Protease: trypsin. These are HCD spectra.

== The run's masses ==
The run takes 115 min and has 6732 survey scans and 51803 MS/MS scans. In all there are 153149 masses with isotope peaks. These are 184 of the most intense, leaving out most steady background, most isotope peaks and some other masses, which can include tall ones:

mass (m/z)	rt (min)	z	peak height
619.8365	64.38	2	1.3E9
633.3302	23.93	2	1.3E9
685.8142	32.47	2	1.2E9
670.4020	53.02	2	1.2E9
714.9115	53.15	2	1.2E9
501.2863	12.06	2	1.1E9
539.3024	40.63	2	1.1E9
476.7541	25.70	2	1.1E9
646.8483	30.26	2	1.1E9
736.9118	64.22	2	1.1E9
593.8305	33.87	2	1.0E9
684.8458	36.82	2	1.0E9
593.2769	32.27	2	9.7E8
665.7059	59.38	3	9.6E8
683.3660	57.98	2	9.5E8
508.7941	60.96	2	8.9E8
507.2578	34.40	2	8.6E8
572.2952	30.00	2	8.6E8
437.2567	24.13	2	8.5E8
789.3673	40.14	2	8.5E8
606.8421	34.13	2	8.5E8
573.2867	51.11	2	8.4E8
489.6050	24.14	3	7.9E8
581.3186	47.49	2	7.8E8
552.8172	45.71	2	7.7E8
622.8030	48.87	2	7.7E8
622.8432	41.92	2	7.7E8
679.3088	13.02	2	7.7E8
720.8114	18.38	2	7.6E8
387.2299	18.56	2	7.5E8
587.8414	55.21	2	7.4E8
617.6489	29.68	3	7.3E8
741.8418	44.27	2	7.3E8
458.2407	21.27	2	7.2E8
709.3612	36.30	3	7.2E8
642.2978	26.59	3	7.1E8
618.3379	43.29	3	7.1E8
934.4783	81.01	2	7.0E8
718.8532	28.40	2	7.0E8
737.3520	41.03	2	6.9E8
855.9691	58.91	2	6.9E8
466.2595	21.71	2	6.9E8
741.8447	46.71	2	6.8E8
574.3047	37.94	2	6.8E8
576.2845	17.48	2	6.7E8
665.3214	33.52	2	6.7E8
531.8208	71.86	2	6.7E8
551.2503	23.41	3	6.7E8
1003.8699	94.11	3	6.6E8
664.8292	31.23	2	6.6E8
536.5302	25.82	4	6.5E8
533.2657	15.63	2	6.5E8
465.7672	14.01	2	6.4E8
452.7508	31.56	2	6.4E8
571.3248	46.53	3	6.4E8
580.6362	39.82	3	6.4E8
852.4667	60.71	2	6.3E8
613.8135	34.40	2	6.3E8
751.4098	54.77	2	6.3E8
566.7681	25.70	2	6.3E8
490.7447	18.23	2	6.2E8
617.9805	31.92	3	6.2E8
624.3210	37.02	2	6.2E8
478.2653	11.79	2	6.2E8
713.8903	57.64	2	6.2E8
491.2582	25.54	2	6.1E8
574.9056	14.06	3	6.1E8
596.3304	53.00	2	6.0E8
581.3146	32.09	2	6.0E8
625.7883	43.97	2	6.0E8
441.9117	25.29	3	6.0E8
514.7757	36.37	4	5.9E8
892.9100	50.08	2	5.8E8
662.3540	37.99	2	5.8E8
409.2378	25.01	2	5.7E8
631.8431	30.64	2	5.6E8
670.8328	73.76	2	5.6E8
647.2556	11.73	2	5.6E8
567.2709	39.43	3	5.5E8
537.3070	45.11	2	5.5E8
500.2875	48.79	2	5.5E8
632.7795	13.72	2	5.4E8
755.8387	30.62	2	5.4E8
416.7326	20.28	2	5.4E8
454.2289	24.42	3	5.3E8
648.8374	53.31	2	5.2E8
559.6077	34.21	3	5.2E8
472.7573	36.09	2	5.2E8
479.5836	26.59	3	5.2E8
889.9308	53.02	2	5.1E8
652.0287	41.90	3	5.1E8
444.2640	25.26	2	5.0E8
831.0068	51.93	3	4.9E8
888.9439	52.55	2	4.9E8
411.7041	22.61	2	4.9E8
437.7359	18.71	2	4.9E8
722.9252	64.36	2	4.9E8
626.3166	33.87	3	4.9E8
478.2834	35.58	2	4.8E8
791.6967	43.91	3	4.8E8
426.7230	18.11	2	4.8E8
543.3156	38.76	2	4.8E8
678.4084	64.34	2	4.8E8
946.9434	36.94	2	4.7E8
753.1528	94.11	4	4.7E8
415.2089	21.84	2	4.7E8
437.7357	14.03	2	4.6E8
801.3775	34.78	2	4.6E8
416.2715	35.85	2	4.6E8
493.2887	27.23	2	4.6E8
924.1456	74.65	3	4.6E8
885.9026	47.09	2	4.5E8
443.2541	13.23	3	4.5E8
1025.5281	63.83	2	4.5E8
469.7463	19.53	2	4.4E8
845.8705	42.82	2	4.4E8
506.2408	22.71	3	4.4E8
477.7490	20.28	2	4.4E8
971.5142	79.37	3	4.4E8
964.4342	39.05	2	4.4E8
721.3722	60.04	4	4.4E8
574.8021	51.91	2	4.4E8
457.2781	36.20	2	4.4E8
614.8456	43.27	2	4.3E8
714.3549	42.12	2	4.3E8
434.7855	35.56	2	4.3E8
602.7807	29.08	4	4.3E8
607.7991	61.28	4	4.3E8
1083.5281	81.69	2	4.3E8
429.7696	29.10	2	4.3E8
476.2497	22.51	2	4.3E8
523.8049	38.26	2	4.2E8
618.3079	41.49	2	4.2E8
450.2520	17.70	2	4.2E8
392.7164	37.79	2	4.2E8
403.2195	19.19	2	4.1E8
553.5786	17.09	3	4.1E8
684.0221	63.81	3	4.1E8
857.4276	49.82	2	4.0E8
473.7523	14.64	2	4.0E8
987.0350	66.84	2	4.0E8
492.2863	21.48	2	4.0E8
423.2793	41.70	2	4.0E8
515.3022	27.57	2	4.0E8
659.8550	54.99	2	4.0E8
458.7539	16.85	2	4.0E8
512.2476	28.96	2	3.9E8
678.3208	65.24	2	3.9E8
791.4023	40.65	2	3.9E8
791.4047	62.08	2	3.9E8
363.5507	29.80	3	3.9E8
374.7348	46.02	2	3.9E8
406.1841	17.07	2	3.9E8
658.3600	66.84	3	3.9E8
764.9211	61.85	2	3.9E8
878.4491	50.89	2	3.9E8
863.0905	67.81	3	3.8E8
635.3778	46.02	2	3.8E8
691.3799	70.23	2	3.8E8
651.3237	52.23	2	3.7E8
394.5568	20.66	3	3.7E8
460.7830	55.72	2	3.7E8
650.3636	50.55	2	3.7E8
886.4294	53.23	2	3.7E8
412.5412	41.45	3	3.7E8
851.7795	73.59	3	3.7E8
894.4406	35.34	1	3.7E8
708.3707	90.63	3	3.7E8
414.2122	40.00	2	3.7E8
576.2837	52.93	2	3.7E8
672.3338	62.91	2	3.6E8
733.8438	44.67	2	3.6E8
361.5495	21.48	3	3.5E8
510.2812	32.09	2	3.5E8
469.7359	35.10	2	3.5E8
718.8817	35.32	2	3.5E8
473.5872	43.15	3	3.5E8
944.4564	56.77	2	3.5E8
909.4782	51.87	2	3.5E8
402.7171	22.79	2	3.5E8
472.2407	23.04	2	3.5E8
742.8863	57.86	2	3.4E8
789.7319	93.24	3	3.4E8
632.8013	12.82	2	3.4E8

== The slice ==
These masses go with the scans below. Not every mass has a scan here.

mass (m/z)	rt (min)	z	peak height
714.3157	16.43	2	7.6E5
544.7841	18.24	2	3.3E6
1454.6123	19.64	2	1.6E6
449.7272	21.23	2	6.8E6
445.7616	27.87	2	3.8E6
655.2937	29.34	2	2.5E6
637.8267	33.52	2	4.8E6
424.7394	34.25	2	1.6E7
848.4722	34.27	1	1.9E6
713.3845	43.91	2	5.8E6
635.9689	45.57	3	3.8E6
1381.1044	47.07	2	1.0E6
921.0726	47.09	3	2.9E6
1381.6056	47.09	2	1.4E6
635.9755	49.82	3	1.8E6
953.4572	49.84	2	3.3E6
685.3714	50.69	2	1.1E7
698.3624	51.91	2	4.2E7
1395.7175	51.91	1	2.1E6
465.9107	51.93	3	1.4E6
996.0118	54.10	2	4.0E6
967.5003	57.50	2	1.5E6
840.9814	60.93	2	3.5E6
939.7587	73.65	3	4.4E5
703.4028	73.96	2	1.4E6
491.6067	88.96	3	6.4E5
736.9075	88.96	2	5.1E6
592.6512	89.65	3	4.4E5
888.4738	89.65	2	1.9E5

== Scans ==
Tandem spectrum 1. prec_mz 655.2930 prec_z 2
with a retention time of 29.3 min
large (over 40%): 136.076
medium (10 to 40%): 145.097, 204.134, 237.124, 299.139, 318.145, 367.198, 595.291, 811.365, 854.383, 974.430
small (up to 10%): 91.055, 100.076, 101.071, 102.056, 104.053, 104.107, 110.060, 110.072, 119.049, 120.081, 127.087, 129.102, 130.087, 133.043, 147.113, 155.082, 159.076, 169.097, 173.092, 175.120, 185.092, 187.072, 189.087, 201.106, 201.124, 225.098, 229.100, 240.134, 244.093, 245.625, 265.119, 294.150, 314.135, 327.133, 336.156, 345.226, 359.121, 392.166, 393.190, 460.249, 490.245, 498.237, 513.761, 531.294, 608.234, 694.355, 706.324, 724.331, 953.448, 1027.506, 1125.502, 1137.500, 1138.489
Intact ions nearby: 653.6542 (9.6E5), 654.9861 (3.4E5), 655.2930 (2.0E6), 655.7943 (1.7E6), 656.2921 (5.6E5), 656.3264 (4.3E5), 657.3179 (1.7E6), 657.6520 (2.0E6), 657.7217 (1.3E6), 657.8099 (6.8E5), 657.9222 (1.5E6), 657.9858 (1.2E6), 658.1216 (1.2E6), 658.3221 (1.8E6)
Marked peaks: Imm-E 102.056, Imm-M 104.053, y1-H2O 129.102, y1-NH3 130.087, Imm-Y 136.076, a2 145.097, y1 147.113, b2-H2O 155.082, b2 173.092, internal-PM-CO 201.106, y2 204.134, internal-PM 229.100, internal-TY-CO 237.124, internal-TY 265.119, internal-YY-CO 299.139, internal-SEP 314.135, b3-H2O 318.145, internal-YY 327.133, b3 336.156, y3 367.198, internal-PMY 392.166, y4 498.237, y5 595.291, y6-H2O 706.324, y6 724.331, y7 811.365, y8 974.430, y9 1137.500
Candidates, best first:
  ATYYSEPMYGK | 99%

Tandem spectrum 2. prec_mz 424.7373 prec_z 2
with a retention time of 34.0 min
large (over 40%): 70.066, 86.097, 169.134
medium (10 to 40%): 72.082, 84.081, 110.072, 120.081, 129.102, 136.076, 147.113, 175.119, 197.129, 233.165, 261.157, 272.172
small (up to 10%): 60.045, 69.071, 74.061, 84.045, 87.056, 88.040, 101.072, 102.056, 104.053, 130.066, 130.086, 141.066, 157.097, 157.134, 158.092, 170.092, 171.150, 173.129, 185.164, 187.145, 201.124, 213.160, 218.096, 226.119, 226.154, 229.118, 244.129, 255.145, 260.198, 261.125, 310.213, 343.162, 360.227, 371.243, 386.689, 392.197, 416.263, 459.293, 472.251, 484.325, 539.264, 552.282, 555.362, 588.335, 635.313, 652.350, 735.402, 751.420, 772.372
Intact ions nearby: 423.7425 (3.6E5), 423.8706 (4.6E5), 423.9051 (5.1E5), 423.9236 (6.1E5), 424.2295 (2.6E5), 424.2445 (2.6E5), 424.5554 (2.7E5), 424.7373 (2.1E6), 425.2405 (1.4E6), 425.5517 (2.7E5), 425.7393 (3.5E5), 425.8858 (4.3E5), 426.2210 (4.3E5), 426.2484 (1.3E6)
Marked peaks: Imm-P 70.066, Imm-V 72.082, Imm-K-NH3 84.081, Imm-L/I 86.097, Imm-N 87.056, Imm-M 104.053, Imm-F 120.081, y1-H2O 129.102, y1-NH3 130.086, y1 147.113, a2 169.134, internal-VL-CO 185.164, b2 197.129, internal-VL 213.160, y2-NH3 244.129, y2 261.157, b3 310.213, internal-VLF 360.227, y3 392.197, y4 539.264, y5 652.350, y6 751.420
Candidates, best first:
  PVLFMNK | 99%

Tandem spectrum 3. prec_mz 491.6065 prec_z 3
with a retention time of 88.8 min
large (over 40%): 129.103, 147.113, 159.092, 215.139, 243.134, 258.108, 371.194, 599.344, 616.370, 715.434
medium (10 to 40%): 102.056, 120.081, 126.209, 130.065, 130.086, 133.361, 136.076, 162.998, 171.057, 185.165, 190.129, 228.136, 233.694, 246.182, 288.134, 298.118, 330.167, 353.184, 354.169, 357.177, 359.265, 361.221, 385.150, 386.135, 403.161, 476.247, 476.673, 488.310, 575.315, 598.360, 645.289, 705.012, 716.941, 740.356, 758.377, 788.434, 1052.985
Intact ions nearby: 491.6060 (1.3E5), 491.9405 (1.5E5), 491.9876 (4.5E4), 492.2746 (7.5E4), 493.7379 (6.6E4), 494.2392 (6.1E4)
Marked peaks: Imm-E 102.056, y1-H2O 129.103, y1-NH3 130.086, y1 147.113, Imm-W 159.092, a2 215.139, internal-VQ 228.136, b2 243.134, y2 246.182, internal-QE 258.108, internal-WT 288.134, internal-TDL 330.167, internal-QEL-H2O 353.184, internal-VQE 357.177, y3 359.265, internal-QEL 371.194, internal-WTD-H2O 385.150, internal-WTD 403.161, y4 488.310, y5-H2O 598.360, y5-NH3 599.344, y5 616.370, b5 645.289, y6 715.434, b6-H2O 740.356, b6 758.377
Candidates, best first:
  LEWTDLVQELVK | 99%

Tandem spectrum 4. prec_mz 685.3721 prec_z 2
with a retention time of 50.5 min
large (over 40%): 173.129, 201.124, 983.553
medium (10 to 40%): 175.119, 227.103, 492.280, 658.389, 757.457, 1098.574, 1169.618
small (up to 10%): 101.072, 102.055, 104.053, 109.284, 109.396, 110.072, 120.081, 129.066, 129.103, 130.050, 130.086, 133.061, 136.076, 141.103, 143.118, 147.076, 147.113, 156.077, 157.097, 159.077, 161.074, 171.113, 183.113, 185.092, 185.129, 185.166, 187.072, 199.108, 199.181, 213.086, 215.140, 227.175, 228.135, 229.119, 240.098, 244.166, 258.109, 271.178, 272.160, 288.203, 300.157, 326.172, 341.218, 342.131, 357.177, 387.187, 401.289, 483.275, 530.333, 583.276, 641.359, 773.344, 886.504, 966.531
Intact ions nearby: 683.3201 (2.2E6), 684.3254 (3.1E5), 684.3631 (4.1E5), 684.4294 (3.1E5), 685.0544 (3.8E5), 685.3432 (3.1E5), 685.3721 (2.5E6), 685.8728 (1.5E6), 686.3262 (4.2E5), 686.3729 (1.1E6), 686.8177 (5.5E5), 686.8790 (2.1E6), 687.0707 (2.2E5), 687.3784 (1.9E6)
Marked peaks: Imm-Q 101.072, Imm-E 102.055, internal-AD-CO 159.077, a2 173.129, y1 175.119, b2-H2O 183.113, internal-DP-CO 185.092, internal-LA 185.129, internal-AD 187.072, internal-PE-CO 199.108, internal-IL-CO 199.181, b2 201.124, internal-DP 213.086, internal-PE 227.103, internal-IL 227.175, internal-VQ 228.135, internal-EV 229.119, internal-QE-H2O 240.098, a3 244.166, internal-QE 258.109, y2-NH3 271.178, b3 272.160, y2 288.203, internal-LAD 300.157, internal-PEV 326.172, internal-DPE 342.131, internal-EVQ 357.177, b4 387.187, y3 401.289, y8-H2O++ 483.275, y8++ 492.280, y4 530.333, internal-PEVQE 583.276, y5-NH3 641.359, y5 658.389, y6 757.457, y7 886.504, y8-NH3 966.531, y8 983.553, y9 1098.574, y10 1169.618
Candidates, best first:
  SLADPEVQEILR | 99%

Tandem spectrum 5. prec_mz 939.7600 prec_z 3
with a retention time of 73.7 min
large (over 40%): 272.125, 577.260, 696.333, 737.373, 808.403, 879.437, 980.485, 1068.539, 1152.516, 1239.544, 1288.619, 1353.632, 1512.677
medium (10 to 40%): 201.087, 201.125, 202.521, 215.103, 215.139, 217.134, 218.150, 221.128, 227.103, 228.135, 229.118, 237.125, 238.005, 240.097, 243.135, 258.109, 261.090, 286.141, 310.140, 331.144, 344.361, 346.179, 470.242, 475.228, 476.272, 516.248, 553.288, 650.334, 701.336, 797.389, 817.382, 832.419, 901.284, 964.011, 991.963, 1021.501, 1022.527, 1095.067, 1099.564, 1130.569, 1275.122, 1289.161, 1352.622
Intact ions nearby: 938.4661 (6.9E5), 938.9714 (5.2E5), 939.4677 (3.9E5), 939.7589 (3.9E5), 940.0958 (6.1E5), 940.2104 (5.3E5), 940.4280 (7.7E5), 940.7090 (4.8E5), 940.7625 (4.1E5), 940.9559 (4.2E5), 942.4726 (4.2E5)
Marked peaks: b2 215.103, internal-GLG 228.135, b3 272.125, internal-DGL 286.141, y4 470.242, y6 696.333, y7 797.389, y17++ 991.963, y10 1152.516, y11 1239.544, y12 1352.622, y12 isotope 1353.632, y13 1512.677
Candidates, best first:
  VDGLGDFMELEVC[Carbamidomethyl]LSPEETPEHGEK | 90%

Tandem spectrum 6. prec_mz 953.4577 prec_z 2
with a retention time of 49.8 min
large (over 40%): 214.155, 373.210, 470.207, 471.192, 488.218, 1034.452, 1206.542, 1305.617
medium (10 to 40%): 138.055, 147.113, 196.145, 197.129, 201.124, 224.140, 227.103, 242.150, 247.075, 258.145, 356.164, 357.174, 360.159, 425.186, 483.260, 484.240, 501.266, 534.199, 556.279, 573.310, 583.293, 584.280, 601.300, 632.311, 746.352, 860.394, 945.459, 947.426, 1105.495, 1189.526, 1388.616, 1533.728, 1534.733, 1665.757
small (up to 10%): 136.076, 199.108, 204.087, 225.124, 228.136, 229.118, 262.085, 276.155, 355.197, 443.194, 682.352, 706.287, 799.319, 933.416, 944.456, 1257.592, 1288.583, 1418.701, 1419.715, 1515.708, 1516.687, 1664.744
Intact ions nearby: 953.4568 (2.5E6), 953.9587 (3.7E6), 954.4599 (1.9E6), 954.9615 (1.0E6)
Marked peaks: y1 147.113, internal-PE-CO 199.108, internal-VT 201.124, a2 214.155, b2-H2O 224.140, b2-NH3 225.124, internal-PE 227.103, internal-DI 229.118, b2 242.150, internal-MD 247.075, y2-H2O 258.145, y2 276.155, y3-H2O 355.197, b3-NH3 356.164, internal-LMD 360.159, y3 373.210, b4-H2O 470.207, b4-NH3 471.192, y4-H2O 483.260, y4-NH3 484.240, b4 488.218, y4 501.266, a5 573.310, b5-H2O 583.293, b5-NH3 584.280, b5 601.300, y5 632.311, b6-H2O 682.352, y6 746.352, y7 860.394, parent-H2O++ 944.456, y8 947.426, y9 1034.452, y10 1105.495, y11-NH3 1189.526, y11 1206.542, b12-NH3 1257.592, y12-NH3 1288.583, y12 1305.617, b13-NH3 1388.616, y13 1418.701, y13 isotope 1419.715, b14-H2O 1515.708, b14-NH3 1516.687, y15 1664.744
Candidates, best first:
  QLMDIVTASSNNMQPEK | 99%

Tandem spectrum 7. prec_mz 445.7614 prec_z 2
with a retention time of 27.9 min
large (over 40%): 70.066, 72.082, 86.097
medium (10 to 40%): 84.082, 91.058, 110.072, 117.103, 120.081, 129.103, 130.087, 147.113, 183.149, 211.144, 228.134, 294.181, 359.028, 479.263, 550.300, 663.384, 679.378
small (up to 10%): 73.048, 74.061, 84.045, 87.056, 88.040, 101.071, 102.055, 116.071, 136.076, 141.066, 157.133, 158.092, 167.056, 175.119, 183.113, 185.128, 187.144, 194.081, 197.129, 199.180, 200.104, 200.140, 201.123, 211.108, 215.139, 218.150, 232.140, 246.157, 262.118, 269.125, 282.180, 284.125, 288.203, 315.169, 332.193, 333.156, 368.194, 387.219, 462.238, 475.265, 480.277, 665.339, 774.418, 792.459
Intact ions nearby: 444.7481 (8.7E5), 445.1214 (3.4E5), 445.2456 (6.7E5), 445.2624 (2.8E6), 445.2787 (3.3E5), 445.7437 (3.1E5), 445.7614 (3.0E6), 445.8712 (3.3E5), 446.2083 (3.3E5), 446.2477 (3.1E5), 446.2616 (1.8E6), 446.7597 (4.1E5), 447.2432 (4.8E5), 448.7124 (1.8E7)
Marked peaks: Imm-V 72.082, Imm-Q-NH3 84.045, Imm-K-NH3 84.082, Imm-L/I 86.097, Imm-N 87.056, Imm-Q 101.071, Imm-F 120.081, y1-H2O 129.103, y1-NH3 130.087, y1 147.113, internal-LA-CO 157.133, internal-LA 185.128, a2 200.140, y2-NH3 201.123, b2-NH3 211.108, y2 218.150, b2 228.134, internal-FN 262.118, y3-NH3 315.169, y3 332.193, internal-AFN 333.156, y4-NH3 462.238, y4 479.263, y5 550.300, y6 663.384, y7-NH3 774.418
Candidates, best first:
  VQLAFNAK | 99%

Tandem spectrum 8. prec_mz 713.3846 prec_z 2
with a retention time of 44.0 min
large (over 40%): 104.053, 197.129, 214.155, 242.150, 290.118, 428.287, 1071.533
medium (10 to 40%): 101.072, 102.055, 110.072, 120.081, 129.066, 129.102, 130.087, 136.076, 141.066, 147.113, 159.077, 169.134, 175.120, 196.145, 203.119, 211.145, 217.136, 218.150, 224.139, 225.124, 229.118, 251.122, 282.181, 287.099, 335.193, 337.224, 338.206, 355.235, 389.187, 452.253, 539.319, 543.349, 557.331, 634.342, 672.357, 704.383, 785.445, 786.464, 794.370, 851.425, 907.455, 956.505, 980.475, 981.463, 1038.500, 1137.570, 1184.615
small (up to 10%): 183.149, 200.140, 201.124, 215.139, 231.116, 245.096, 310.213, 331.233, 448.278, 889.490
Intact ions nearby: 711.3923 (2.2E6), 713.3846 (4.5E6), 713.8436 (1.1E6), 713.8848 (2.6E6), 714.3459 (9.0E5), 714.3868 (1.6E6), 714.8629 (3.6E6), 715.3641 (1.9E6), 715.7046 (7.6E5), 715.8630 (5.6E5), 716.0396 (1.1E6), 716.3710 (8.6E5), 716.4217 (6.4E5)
Marked peaks: a1 101.072, Imm-E 102.055, y1-H2O 129.102, y1-NH3 130.087, y1 147.113, internal-PL-CO 183.149, y2-H2O 200.140, y2-NH3 201.124, internal-PL 211.145, a2 214.155, y2 218.150, b2-H2O 224.139, b2-NH3 225.124, internal-ID 229.118, b2 242.150, internal-PLA 282.181, internal-DGN 287.099, y3 331.233, b3-H2O 337.224, b3-NH3 338.206, b3 355.235, y4 428.287, b4-H2O 452.253, y5-H2O 539.319, y5 557.331, y6 672.357, parent-H2O++ 704.383, y7 785.445, b8-H2O 851.425, y9 956.505, b9-H2O 980.475, b9-NH3 981.463, y10 1071.533, y11 1184.615
Candidates, best first:
  QLIDGNIDEPLAK | 99%

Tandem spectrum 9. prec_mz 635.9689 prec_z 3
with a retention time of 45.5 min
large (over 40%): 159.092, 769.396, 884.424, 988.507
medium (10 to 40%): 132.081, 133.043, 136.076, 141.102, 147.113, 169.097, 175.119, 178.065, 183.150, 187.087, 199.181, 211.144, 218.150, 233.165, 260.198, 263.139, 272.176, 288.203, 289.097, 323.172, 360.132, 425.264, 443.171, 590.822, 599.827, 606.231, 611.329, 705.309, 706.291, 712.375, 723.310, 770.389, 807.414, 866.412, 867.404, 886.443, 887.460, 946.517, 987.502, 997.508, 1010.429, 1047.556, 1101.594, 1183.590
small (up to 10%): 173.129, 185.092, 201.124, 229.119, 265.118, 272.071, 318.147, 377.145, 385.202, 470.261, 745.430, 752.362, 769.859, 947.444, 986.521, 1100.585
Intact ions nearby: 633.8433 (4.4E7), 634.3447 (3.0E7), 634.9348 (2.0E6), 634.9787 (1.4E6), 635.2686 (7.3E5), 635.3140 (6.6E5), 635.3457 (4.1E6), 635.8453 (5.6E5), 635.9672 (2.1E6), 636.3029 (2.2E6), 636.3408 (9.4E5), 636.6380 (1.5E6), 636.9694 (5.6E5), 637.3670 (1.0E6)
Marked peaks: a1 133.043, Imm-Y 136.076, Imm-W 159.092, y1 175.119, internal-ID-CO 201.124, internal-ID 229.119, internal-YV 263.139, internal-TY 265.118, b2-NH3 272.071, y2 288.203, b2 289.097, b3 360.132, y7++ 385.202, y3 425.264, b4-H2O 443.171, b5-H2O 606.231, y5 611.329, b6-H2O 705.309, b6-NH3 706.291, y6 712.375, b6 723.310, y7 769.396, y8-H2O 866.412, y8-NH3 867.404, y8 884.424, y9 997.508, y10 1183.590
Candidates, best first:
  C[Carbamidomethyl]QATYVWIDGTGEHLR | 99%

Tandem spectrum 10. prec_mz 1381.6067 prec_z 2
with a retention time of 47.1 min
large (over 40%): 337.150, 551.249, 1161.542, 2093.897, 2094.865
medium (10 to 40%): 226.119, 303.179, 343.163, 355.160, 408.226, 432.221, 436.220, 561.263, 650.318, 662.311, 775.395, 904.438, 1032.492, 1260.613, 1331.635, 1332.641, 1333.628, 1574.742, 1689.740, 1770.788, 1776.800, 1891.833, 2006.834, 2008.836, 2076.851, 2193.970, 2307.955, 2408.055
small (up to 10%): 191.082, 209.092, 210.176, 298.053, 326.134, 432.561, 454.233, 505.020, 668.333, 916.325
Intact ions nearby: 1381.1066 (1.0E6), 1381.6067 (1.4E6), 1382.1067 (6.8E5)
Marked peaks: b2-H2O 209.092, internal-PQ 226.119, y2 303.179, b3-H2O 337.150, internal-QVD 343.163, b3 355.160, y3 432.221, b4-H2O 436.220, b4 454.233, b5-H2O 551.249, y4 561.263, b6-H2O 650.318, y5 662.311, b6 668.333, y6 775.395, y7 904.438, y8 1032.492, y9 1161.542, y10 1260.613, y11 1331.635, y11 isotope 1332.641, y13 1574.742, y14 1689.740, y15 1776.800, y16 1891.833, y17 2006.834, y18-NH3 2076.851, y18 2093.897, y20 2307.955
Candidates, best first:
  EPQVDVSDDSDNEAVEQELTEEQR isolated at M+1 | 99%

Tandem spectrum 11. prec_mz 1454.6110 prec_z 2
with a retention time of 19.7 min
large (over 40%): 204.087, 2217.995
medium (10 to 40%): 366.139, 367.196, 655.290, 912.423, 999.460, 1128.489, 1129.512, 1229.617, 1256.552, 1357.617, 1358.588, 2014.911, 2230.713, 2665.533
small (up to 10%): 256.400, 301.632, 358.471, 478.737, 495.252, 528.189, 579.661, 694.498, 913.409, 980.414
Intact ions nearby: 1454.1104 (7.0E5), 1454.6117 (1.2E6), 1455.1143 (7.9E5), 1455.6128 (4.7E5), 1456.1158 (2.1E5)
Marked peaks: ox HexNAc 204.087, ox HexHexNAc 366.139, y3 367.196, y5 495.252, ox Hex2HexNAc 528.189, y6 655.290, y9 912.423, y10 999.460, y11 1128.489, y12 1256.552, y13 1357.617, Y0 2014.911, Y1 2217.995
Candidates, best first:
  IAAC[Carbamidomethyl]N[Glycan:HexNAc2Hex3]QTQESGTVC[Carbamidomethyl]GAGYK isolated at M+1 | 90%

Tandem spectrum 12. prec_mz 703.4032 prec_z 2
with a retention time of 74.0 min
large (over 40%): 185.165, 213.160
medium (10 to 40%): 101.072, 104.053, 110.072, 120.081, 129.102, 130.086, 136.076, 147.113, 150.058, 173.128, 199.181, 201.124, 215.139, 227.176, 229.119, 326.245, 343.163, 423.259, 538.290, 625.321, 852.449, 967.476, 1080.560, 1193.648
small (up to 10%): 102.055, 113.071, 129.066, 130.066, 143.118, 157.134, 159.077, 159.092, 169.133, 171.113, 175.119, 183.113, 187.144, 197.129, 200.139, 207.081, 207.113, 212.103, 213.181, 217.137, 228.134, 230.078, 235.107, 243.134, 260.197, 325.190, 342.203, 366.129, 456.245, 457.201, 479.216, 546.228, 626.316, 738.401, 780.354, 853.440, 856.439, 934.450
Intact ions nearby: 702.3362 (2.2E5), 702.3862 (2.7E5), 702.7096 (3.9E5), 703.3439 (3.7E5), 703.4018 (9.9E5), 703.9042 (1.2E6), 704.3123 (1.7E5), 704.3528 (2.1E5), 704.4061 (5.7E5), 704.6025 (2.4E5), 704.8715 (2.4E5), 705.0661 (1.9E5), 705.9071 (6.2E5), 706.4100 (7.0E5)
Marked peaks: no ion series assigned
Candidates, best first: unknown

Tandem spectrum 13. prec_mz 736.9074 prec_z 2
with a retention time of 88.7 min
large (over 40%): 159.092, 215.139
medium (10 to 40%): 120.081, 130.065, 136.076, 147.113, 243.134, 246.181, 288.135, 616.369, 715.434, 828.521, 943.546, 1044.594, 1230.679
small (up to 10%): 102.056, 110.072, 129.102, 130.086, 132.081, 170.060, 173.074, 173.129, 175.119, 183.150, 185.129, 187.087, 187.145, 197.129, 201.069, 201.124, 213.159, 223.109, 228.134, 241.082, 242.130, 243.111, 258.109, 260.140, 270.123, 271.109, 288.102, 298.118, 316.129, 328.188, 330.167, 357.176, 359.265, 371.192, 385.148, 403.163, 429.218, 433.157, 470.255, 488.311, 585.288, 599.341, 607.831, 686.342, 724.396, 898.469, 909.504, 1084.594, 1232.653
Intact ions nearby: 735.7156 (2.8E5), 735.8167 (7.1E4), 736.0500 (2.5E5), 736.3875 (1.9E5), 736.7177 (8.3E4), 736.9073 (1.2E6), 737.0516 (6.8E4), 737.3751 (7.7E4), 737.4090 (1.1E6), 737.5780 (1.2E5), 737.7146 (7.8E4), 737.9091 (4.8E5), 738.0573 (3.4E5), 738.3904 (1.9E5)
The same neutral mass as scan 3, in a different charge state and at about the same time. Shared peaks include scan 3's b2, y1, y2, y3, y4, y5 and y6.
Marked peaks: Imm-E 102.056, y1-H2O 129.102, y1-NH3 130.086, y1 147.113, Imm-W 159.092, internal-LV 213.159, a2 215.139, internal-VQ 228.134, b2 243.134, y2 246.181, internal-QE 258.109, internal-WT-CO 260.140, internal-WT-H2O 270.123, internal-WT 288.135, internal-EW-H2O 298.118, internal-EW 316.129, internal-DLV 328.188, internal-TDL 330.167, internal-VQE 357.176, y3 359.265, internal-QEL 371.192, internal-WTD-H2O 385.148, internal-WTD 403.163, b3 429.218, y4 488.311, y5-NH3 599.341, y5 616.369, y6 715.434, y7 828.521, y8 943.546, y9 1044.594, y10 1230.679
Candidates, best first:
  LEWTDLVQELVK | 99%

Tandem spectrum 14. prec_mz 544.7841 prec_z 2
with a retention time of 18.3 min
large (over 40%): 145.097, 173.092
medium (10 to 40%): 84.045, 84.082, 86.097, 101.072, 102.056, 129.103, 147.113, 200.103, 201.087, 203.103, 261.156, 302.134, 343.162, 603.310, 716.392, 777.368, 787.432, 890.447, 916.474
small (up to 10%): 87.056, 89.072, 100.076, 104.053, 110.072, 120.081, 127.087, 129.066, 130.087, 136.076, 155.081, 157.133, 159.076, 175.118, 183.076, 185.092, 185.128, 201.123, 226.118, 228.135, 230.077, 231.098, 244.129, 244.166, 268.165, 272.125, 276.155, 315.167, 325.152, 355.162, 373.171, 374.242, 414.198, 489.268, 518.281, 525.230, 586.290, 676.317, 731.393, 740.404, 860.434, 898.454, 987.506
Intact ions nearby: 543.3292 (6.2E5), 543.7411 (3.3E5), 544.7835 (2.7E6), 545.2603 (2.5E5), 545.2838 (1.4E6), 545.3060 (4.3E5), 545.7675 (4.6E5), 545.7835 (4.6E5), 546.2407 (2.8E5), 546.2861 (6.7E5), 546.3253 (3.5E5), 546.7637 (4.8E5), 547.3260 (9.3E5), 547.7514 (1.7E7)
Marked peaks: Imm-E-H2O 84.045, Imm-K-NH3 84.082, Imm-L/I 86.097, Imm-N 87.056, Imm-E 102.056, y1-H2O 129.103, y1-NH3 130.087, a2 145.097, y1 147.113, b2-H2O 155.081, internal-AI-CO 157.133, b2 173.092, internal-AE-H2O 183.076, internal-AI 185.128, internal-AE 201.087, internal-IN 228.135, internal-ND 230.077, y2-NH3 244.129, y2 261.156, internal-AEA 272.125, b3 302.134, internal-IND 343.162, b4-H2O 355.162, b4 373.171, y3 374.242, internal-AIND 414.198, y4 489.268, y5 603.310, y6 716.392, y7 787.432, y8 916.474, y9 987.506
Candidates, best first:
  TAEAINDLNK | 99%

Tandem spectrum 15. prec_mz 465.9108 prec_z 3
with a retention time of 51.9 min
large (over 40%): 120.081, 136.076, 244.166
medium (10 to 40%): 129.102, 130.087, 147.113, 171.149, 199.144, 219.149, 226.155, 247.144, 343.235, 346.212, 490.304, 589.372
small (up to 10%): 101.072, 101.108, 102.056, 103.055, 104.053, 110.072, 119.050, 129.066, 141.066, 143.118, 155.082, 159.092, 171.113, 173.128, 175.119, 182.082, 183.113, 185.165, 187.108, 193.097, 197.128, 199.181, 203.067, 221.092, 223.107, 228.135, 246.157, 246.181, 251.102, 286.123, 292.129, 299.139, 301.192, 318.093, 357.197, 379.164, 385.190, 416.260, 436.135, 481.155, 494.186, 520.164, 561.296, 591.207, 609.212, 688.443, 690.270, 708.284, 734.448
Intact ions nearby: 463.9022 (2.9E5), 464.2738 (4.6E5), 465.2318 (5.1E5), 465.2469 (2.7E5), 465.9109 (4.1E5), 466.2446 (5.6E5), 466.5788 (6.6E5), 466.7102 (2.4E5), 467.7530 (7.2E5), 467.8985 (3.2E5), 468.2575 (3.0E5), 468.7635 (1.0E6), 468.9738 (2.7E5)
Marked peaks: a2 101.072, Imm-K 101.108, Imm-F 120.081, b2 129.066, y1-H2O 129.102, y1-NH3 130.087, Imm-Y 136.076, y1 147.113, internal-VV-CO 171.149, internal-GY-CO 193.097, internal-VP 197.128, internal-VV 199.144, internal-SD 203.067, internal-VF-CO 219.149, internal-GY 221.092, internal-YS-CO 223.107, y2-H2O 226.155, y2 244.166, internal-VF 247.144, internal-YS 251.102, b3 292.129, internal-SDD 318.093, y3 343.235, internal-VVF 346.212, b4 379.164, internal-YSDD 481.155, y4 490.304, b5 494.186, y5 589.372, b6-H2O 591.207, b6 609.212, y6 688.443, b7-H2O 690.270, b7 708.284
Candidates, best first:
  AGYSDDVVVFVPK | 99%

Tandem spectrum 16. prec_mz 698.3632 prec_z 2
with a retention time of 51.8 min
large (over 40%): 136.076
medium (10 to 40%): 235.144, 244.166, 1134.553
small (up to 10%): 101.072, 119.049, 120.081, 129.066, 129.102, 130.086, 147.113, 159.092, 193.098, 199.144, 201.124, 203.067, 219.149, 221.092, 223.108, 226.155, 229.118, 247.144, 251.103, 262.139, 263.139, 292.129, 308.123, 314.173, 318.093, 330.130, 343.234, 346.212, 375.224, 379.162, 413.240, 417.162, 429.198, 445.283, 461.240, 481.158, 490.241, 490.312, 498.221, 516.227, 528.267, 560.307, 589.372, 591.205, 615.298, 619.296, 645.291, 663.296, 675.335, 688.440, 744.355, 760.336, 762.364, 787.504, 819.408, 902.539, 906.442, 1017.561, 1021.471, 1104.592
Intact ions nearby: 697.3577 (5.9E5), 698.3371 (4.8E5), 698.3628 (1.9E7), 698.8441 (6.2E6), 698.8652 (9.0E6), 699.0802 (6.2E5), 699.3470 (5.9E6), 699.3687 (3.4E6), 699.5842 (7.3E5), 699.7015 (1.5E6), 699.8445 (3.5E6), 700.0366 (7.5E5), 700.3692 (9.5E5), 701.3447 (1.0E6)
Same neutral mass as scan 15, in a different charge state and at about the same time. Recurring here: scan 15's b2, b3, b4, y1, y2, y3, y5 and y6.
Marked peaks: a2 101.072, Imm-F 120.081, b2 129.066, y1-H2O 129.102, y1-NH3 130.086, Imm-Y 136.076, y1 147.113, internal-GY-CO 193.098, internal-VV 199.144, internal-SD 203.067, internal-VF-CO 219.149, internal-GY 221.092, internal-YS-CO 223.108, y2-H2O 226.155, y2 244.166, internal-VF 247.144, internal-YS 251.103, b3 292.129, internal-GYS 308.123, internal-DVV 314.173, internal-SDD 318.093, internal-DDV 330.130, y3 343.234, internal-VVF 346.212, b4 379.162, internal-DVVV 413.240, internal-SDDV 417.162, internal-DDVV 429.198, internal-VVVF 445.283, internal-YSDD 481.158, y5 589.372, b6-H2O 591.205, y6 688.440, y7 787.504, y8 902.539, y9 1017.561, y10 1104.592, b11-H2O 1134.553
Candidates, best first:
  AGYSDDVVVFVPK | 99%
Probably co-isolated: YVLDSSLEDLDK (2+), giving y2 262.139, b2 263.139, y3 375.224, y5 619.296, y7 819.408, y8 906.442, y9 1021.471

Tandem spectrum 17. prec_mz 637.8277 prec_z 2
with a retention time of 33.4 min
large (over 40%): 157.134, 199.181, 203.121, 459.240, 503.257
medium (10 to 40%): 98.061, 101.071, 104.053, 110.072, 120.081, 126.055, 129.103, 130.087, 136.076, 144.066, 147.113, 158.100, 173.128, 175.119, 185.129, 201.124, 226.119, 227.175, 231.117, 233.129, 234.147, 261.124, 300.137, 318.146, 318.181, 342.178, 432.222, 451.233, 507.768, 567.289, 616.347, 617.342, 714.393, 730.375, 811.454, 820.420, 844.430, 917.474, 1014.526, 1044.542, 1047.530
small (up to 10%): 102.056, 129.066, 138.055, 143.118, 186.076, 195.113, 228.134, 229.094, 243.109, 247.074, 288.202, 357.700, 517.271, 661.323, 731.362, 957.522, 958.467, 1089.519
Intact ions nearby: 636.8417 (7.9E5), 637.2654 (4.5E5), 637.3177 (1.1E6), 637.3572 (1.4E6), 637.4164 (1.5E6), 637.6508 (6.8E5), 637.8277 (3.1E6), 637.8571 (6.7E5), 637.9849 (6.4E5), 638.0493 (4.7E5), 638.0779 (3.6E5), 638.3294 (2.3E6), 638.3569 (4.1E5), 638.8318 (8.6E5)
Marked peaks: Imm-M 104.053, y1-H2O 129.103, y1-NH3 130.087, y1 147.113, a2 203.121, internal-NGG 229.094, b2 231.117, internal-ANG 243.109, b3-H2O 300.137, b3 318.146, y4 318.181, internal-INN 342.178, y5 432.222, y6 503.257, y7 616.347, y8 730.375, y9 844.430, y10 957.522, y11 1044.542
Candidates, best first:
  MVSINNIANGGGK | 90%

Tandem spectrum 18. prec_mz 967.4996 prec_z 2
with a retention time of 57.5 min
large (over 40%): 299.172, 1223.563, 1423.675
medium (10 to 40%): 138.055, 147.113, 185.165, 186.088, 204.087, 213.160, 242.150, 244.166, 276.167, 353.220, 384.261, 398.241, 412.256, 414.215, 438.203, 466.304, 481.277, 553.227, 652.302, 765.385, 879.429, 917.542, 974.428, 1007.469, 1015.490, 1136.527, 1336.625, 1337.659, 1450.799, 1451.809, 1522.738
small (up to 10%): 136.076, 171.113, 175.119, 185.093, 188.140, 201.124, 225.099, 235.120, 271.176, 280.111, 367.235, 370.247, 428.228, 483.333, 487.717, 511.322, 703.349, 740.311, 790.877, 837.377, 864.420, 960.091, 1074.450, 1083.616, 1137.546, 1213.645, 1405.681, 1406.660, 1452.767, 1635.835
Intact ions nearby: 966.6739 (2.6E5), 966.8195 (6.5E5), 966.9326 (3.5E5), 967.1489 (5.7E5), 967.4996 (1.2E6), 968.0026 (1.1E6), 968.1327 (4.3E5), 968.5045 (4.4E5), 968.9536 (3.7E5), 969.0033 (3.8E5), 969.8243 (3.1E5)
Marked peaks: y1 147.113, b2 171.113, internal-LV-CO 185.165, internal-GQ 186.088, internal-SL 201.124, internal-LV 213.160, internal-QL 242.150, a3 271.176, b3 299.172, a4 384.261, internal-GQLV 398.241, b4 412.256, y4 438.203, a5 483.333, b5 511.322, y5 553.227, y6 652.302, y13-H2O++ 703.349, y7 765.385, y8 879.429, y9 1007.469, y10 1136.527, y11 1223.563, y12 1336.625, y13-H2O 1405.681, y13-NH3 1406.660, y13 1423.675, y14 1522.738, y15 1635.835
Candidates, best first:
  LGQLVSLSEQNLVDCSTK | 99%

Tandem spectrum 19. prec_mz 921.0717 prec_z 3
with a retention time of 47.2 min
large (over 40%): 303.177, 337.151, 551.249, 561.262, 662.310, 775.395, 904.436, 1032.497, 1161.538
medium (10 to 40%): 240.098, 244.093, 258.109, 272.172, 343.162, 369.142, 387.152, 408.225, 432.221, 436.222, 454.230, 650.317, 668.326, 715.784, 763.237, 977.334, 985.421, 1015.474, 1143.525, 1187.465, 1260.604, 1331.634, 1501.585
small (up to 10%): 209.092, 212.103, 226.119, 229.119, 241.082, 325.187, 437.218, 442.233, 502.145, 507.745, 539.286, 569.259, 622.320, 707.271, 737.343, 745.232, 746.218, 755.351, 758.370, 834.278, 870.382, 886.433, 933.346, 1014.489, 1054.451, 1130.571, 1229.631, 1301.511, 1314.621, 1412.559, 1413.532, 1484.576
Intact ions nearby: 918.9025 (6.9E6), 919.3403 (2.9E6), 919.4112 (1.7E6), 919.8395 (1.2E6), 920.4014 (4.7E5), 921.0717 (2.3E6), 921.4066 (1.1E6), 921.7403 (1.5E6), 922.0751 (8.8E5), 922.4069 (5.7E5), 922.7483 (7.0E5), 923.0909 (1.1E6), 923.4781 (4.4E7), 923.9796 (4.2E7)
Marked peaks: b2-H2O 209.092, internal-PQ 226.119, internal-VE 229.119, internal-EQ-H2O 240.098, internal-NE 244.093, internal-EQ 258.109, y2 303.177, internal-PQV 325.187, b3-H2O 337.151, internal-QVD 343.162, internal-EQE-H2O 369.142, internal-EQE 387.152, y3 432.221, b4-H2O 436.222, internal-QVDV 442.233, b4 454.230, y8-H2O++ 507.745, b5-H2O 551.249, y4 561.262, b5 569.259, b6-H2O 650.317, y5 662.310, b6 668.326, b7-H2O 737.343, b7 755.351, y6-NH3 758.370, y6 775.395, b8 870.382, y7-H2O 886.433, y7 904.436, b9 985.421, y8-H2O 1014.489, y8-NH3 1015.474, y8 1032.497, y9-H2O 1143.525, y9 1161.538, b11 1187.465, y10 1260.604, b12 1301.511, y11-NH3 1314.621, y11 1331.634, b13-H2O 1412.559, b13-NH3 1413.532, b14-NH3 1484.576, b14 1501.585
Candidates, best first:
  EPQVDVSDDSDNEAVEQELTEEQR | 98%

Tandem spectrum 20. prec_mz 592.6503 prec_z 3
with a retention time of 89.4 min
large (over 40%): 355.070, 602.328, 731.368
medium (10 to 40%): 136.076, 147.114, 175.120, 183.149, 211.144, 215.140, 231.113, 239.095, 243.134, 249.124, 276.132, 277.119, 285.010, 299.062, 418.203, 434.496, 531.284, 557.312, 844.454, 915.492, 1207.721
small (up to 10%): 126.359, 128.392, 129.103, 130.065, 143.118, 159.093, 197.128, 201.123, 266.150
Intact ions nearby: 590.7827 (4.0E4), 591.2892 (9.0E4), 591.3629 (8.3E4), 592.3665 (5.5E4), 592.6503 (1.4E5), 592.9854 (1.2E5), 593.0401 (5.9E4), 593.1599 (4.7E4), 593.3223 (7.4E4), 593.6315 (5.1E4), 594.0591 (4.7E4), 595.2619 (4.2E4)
Marked peaks: y1 175.120, a2 249.124, y4++ 266.150, b2 277.119, y3 418.203, y4 531.284, internal-PLFQA 557.312, y5 602.328, y6 731.368, y7 844.454, y8 915.492
Candidates, best first:
  EFVPLFQALEAIQDR | 99%

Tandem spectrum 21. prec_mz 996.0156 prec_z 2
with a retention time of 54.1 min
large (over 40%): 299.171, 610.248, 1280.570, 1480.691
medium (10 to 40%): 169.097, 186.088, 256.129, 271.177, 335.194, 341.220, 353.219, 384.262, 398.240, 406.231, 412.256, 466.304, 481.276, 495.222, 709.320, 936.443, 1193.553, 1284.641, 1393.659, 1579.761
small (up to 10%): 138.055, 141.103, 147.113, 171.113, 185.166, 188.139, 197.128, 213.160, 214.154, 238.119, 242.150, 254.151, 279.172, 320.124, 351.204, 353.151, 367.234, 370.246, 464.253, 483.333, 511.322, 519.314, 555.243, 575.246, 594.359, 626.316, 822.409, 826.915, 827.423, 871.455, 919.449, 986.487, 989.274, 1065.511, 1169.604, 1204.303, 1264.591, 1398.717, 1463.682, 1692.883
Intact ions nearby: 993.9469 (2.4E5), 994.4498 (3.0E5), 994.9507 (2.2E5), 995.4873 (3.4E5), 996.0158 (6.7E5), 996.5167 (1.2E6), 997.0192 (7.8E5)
Relative to scan 18, this peptide measures about 57.03 Da heavier. Recurring here: scan 18's b2, b3, b4, b5 and y1. Moved by the same mass: scan 18's y5 to 610.248, y6 to 709.320, y7 to 822.409, y8 to 936.443, y10 to 1193.553.
Marked peaks: y1 147.113, b2 171.113, internal-LV-CO 185.166, internal-GQ 186.088, internal-LV 213.160, internal-QL-CO 214.154, internal-QL 242.150, a3 271.177, b3 299.171, y3 335.194, internal-QLV 341.220, a4 384.262, internal-GQLV 398.240, b4 412.256, y4 495.222, b5 511.322, y5 610.248, y6 709.320, y7 822.409, y8 936.443, b11 1169.604, y10 1193.553, y11 1280.570, y12 1393.659, y13-NH3 1463.682, y13 1480.691, y14 1579.761
Candidates, best first:
  LGQLVSLSEQNLVDC[Carbamidomethyl]STK | 99%

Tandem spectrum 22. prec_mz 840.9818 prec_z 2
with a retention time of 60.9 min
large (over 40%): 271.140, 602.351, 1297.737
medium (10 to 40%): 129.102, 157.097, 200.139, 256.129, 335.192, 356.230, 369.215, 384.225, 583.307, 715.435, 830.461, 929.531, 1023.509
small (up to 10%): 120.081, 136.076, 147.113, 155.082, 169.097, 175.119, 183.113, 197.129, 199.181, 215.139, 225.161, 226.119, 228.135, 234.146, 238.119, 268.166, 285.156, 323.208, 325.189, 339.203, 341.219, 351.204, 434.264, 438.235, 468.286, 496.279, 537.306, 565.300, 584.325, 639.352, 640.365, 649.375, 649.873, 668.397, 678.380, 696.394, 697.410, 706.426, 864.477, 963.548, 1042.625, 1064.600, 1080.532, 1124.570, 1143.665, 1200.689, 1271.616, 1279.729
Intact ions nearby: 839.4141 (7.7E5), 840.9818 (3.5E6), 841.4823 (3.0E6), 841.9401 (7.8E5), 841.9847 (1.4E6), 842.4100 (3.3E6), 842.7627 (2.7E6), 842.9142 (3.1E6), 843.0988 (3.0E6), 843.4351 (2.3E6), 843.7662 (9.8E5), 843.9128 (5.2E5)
Marked peaks: a2 129.102, y1 147.113, internal-PG 155.082, b2 157.097, internal-PA 169.097, internal-TI-H2O 197.129, internal-NL-CO 200.139, internal-TI 215.139, internal-NL 228.135, y2 234.146, internal-PGT-H2O 238.119, internal-PGT 256.129, internal-LPG 268.166, b3 271.140, internal-NLP 325.189, y3 335.192, a4 356.230, internal-LPGT 369.215, b4 384.225, y4 434.264, internal-PGTIV 468.286, internal-PGTIVD 583.307, y6 602.351, b7 639.352, y13-H2O++ 640.365, y13++ 649.375, y13++ isotope 649.873, y7 715.435, y8 830.461, y9 929.531, y10 1042.625, y11 1143.665, y12 1200.689, y13-H2O 1279.729, y13 1297.737
Candidates, best first:
  GVNLPGTIVDLPAVTSK | 99%

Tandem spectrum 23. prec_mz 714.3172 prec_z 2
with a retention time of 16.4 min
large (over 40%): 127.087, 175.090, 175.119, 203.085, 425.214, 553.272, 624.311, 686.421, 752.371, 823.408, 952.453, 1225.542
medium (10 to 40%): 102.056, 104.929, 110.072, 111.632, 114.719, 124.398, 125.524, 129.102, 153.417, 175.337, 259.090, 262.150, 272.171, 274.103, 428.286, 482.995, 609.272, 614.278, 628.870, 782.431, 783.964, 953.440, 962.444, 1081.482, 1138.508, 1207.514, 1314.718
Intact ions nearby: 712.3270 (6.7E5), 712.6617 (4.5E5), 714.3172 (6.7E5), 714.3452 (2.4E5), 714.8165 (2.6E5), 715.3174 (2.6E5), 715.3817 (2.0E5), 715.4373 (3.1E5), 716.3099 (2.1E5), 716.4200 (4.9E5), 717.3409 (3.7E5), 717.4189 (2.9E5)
Marked peaks: Imm-E 102.056, a2 175.090, y1 175.119, b2 203.085, internal-EE 259.090, y2 262.150, internal-SGE 274.103, y3 425.214, y4 553.272, y5 624.311, y6 752.371, y7 823.408, y8 952.453, y9 1081.482, y10 1138.508, y11-H2O 1207.514, y11 1225.542
Candidates, best first:
  AMSGEEAQAQYSR | 99%

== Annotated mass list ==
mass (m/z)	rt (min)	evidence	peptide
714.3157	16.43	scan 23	AMSGEEAQAQYSR
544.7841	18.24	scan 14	TAEAINDLNK
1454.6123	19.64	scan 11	IAAC[Carbamidomethyl]N[Glycan:HexNAc2Hex3]QTQESGTVC[Carbamidomethyl]GAGYK isolated at M+1
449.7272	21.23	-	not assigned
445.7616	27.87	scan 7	VQLAFNAK
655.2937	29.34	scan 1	ATYYSEPMYGK
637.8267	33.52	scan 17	MVSINNIANGGGK
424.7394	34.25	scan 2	PVLFMNK
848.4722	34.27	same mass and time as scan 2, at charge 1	PVLFMNK
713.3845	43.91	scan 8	QLIDGNIDEPLAK
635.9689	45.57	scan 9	C[Carbamidomethyl]QATYVWIDGTGEHLR
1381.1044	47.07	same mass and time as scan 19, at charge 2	EPQVDVSDDSDNEAVEQELTEEQR
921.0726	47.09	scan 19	EPQVDVSDDSDNEAVEQELTEEQR
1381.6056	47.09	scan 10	EPQVDVSDDSDNEAVEQELTEEQR isolated at M+1
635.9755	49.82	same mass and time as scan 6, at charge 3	QLMDIVTASSNNMQPEK
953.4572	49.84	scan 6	QLMDIVTASSNNMQPEK
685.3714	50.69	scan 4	SLADPEVQEILR
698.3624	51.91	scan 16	AGYSDDVVVFVPK
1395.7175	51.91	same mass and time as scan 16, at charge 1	AGYSDDVVVFVPK
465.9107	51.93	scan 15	AGYSDDVVVFVPK
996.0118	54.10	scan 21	LGQLVSLSEQNLVDC[Carbamidomethyl]STK
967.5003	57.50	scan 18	LGQLVSLSEQNLVDCSTK
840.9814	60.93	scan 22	GVNLPGTIVDLPAVTSK
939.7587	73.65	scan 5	VDGLGDFMELEVC[Carbamidomethyl]LSPEETPEHGEK
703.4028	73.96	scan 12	not assigned
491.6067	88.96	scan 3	LEWTDLVQELVK
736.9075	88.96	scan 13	LEWTDLVQELVK
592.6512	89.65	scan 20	EFVPLFQALEAIQDR
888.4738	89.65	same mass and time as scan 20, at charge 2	EFVPLFQALEAIQDR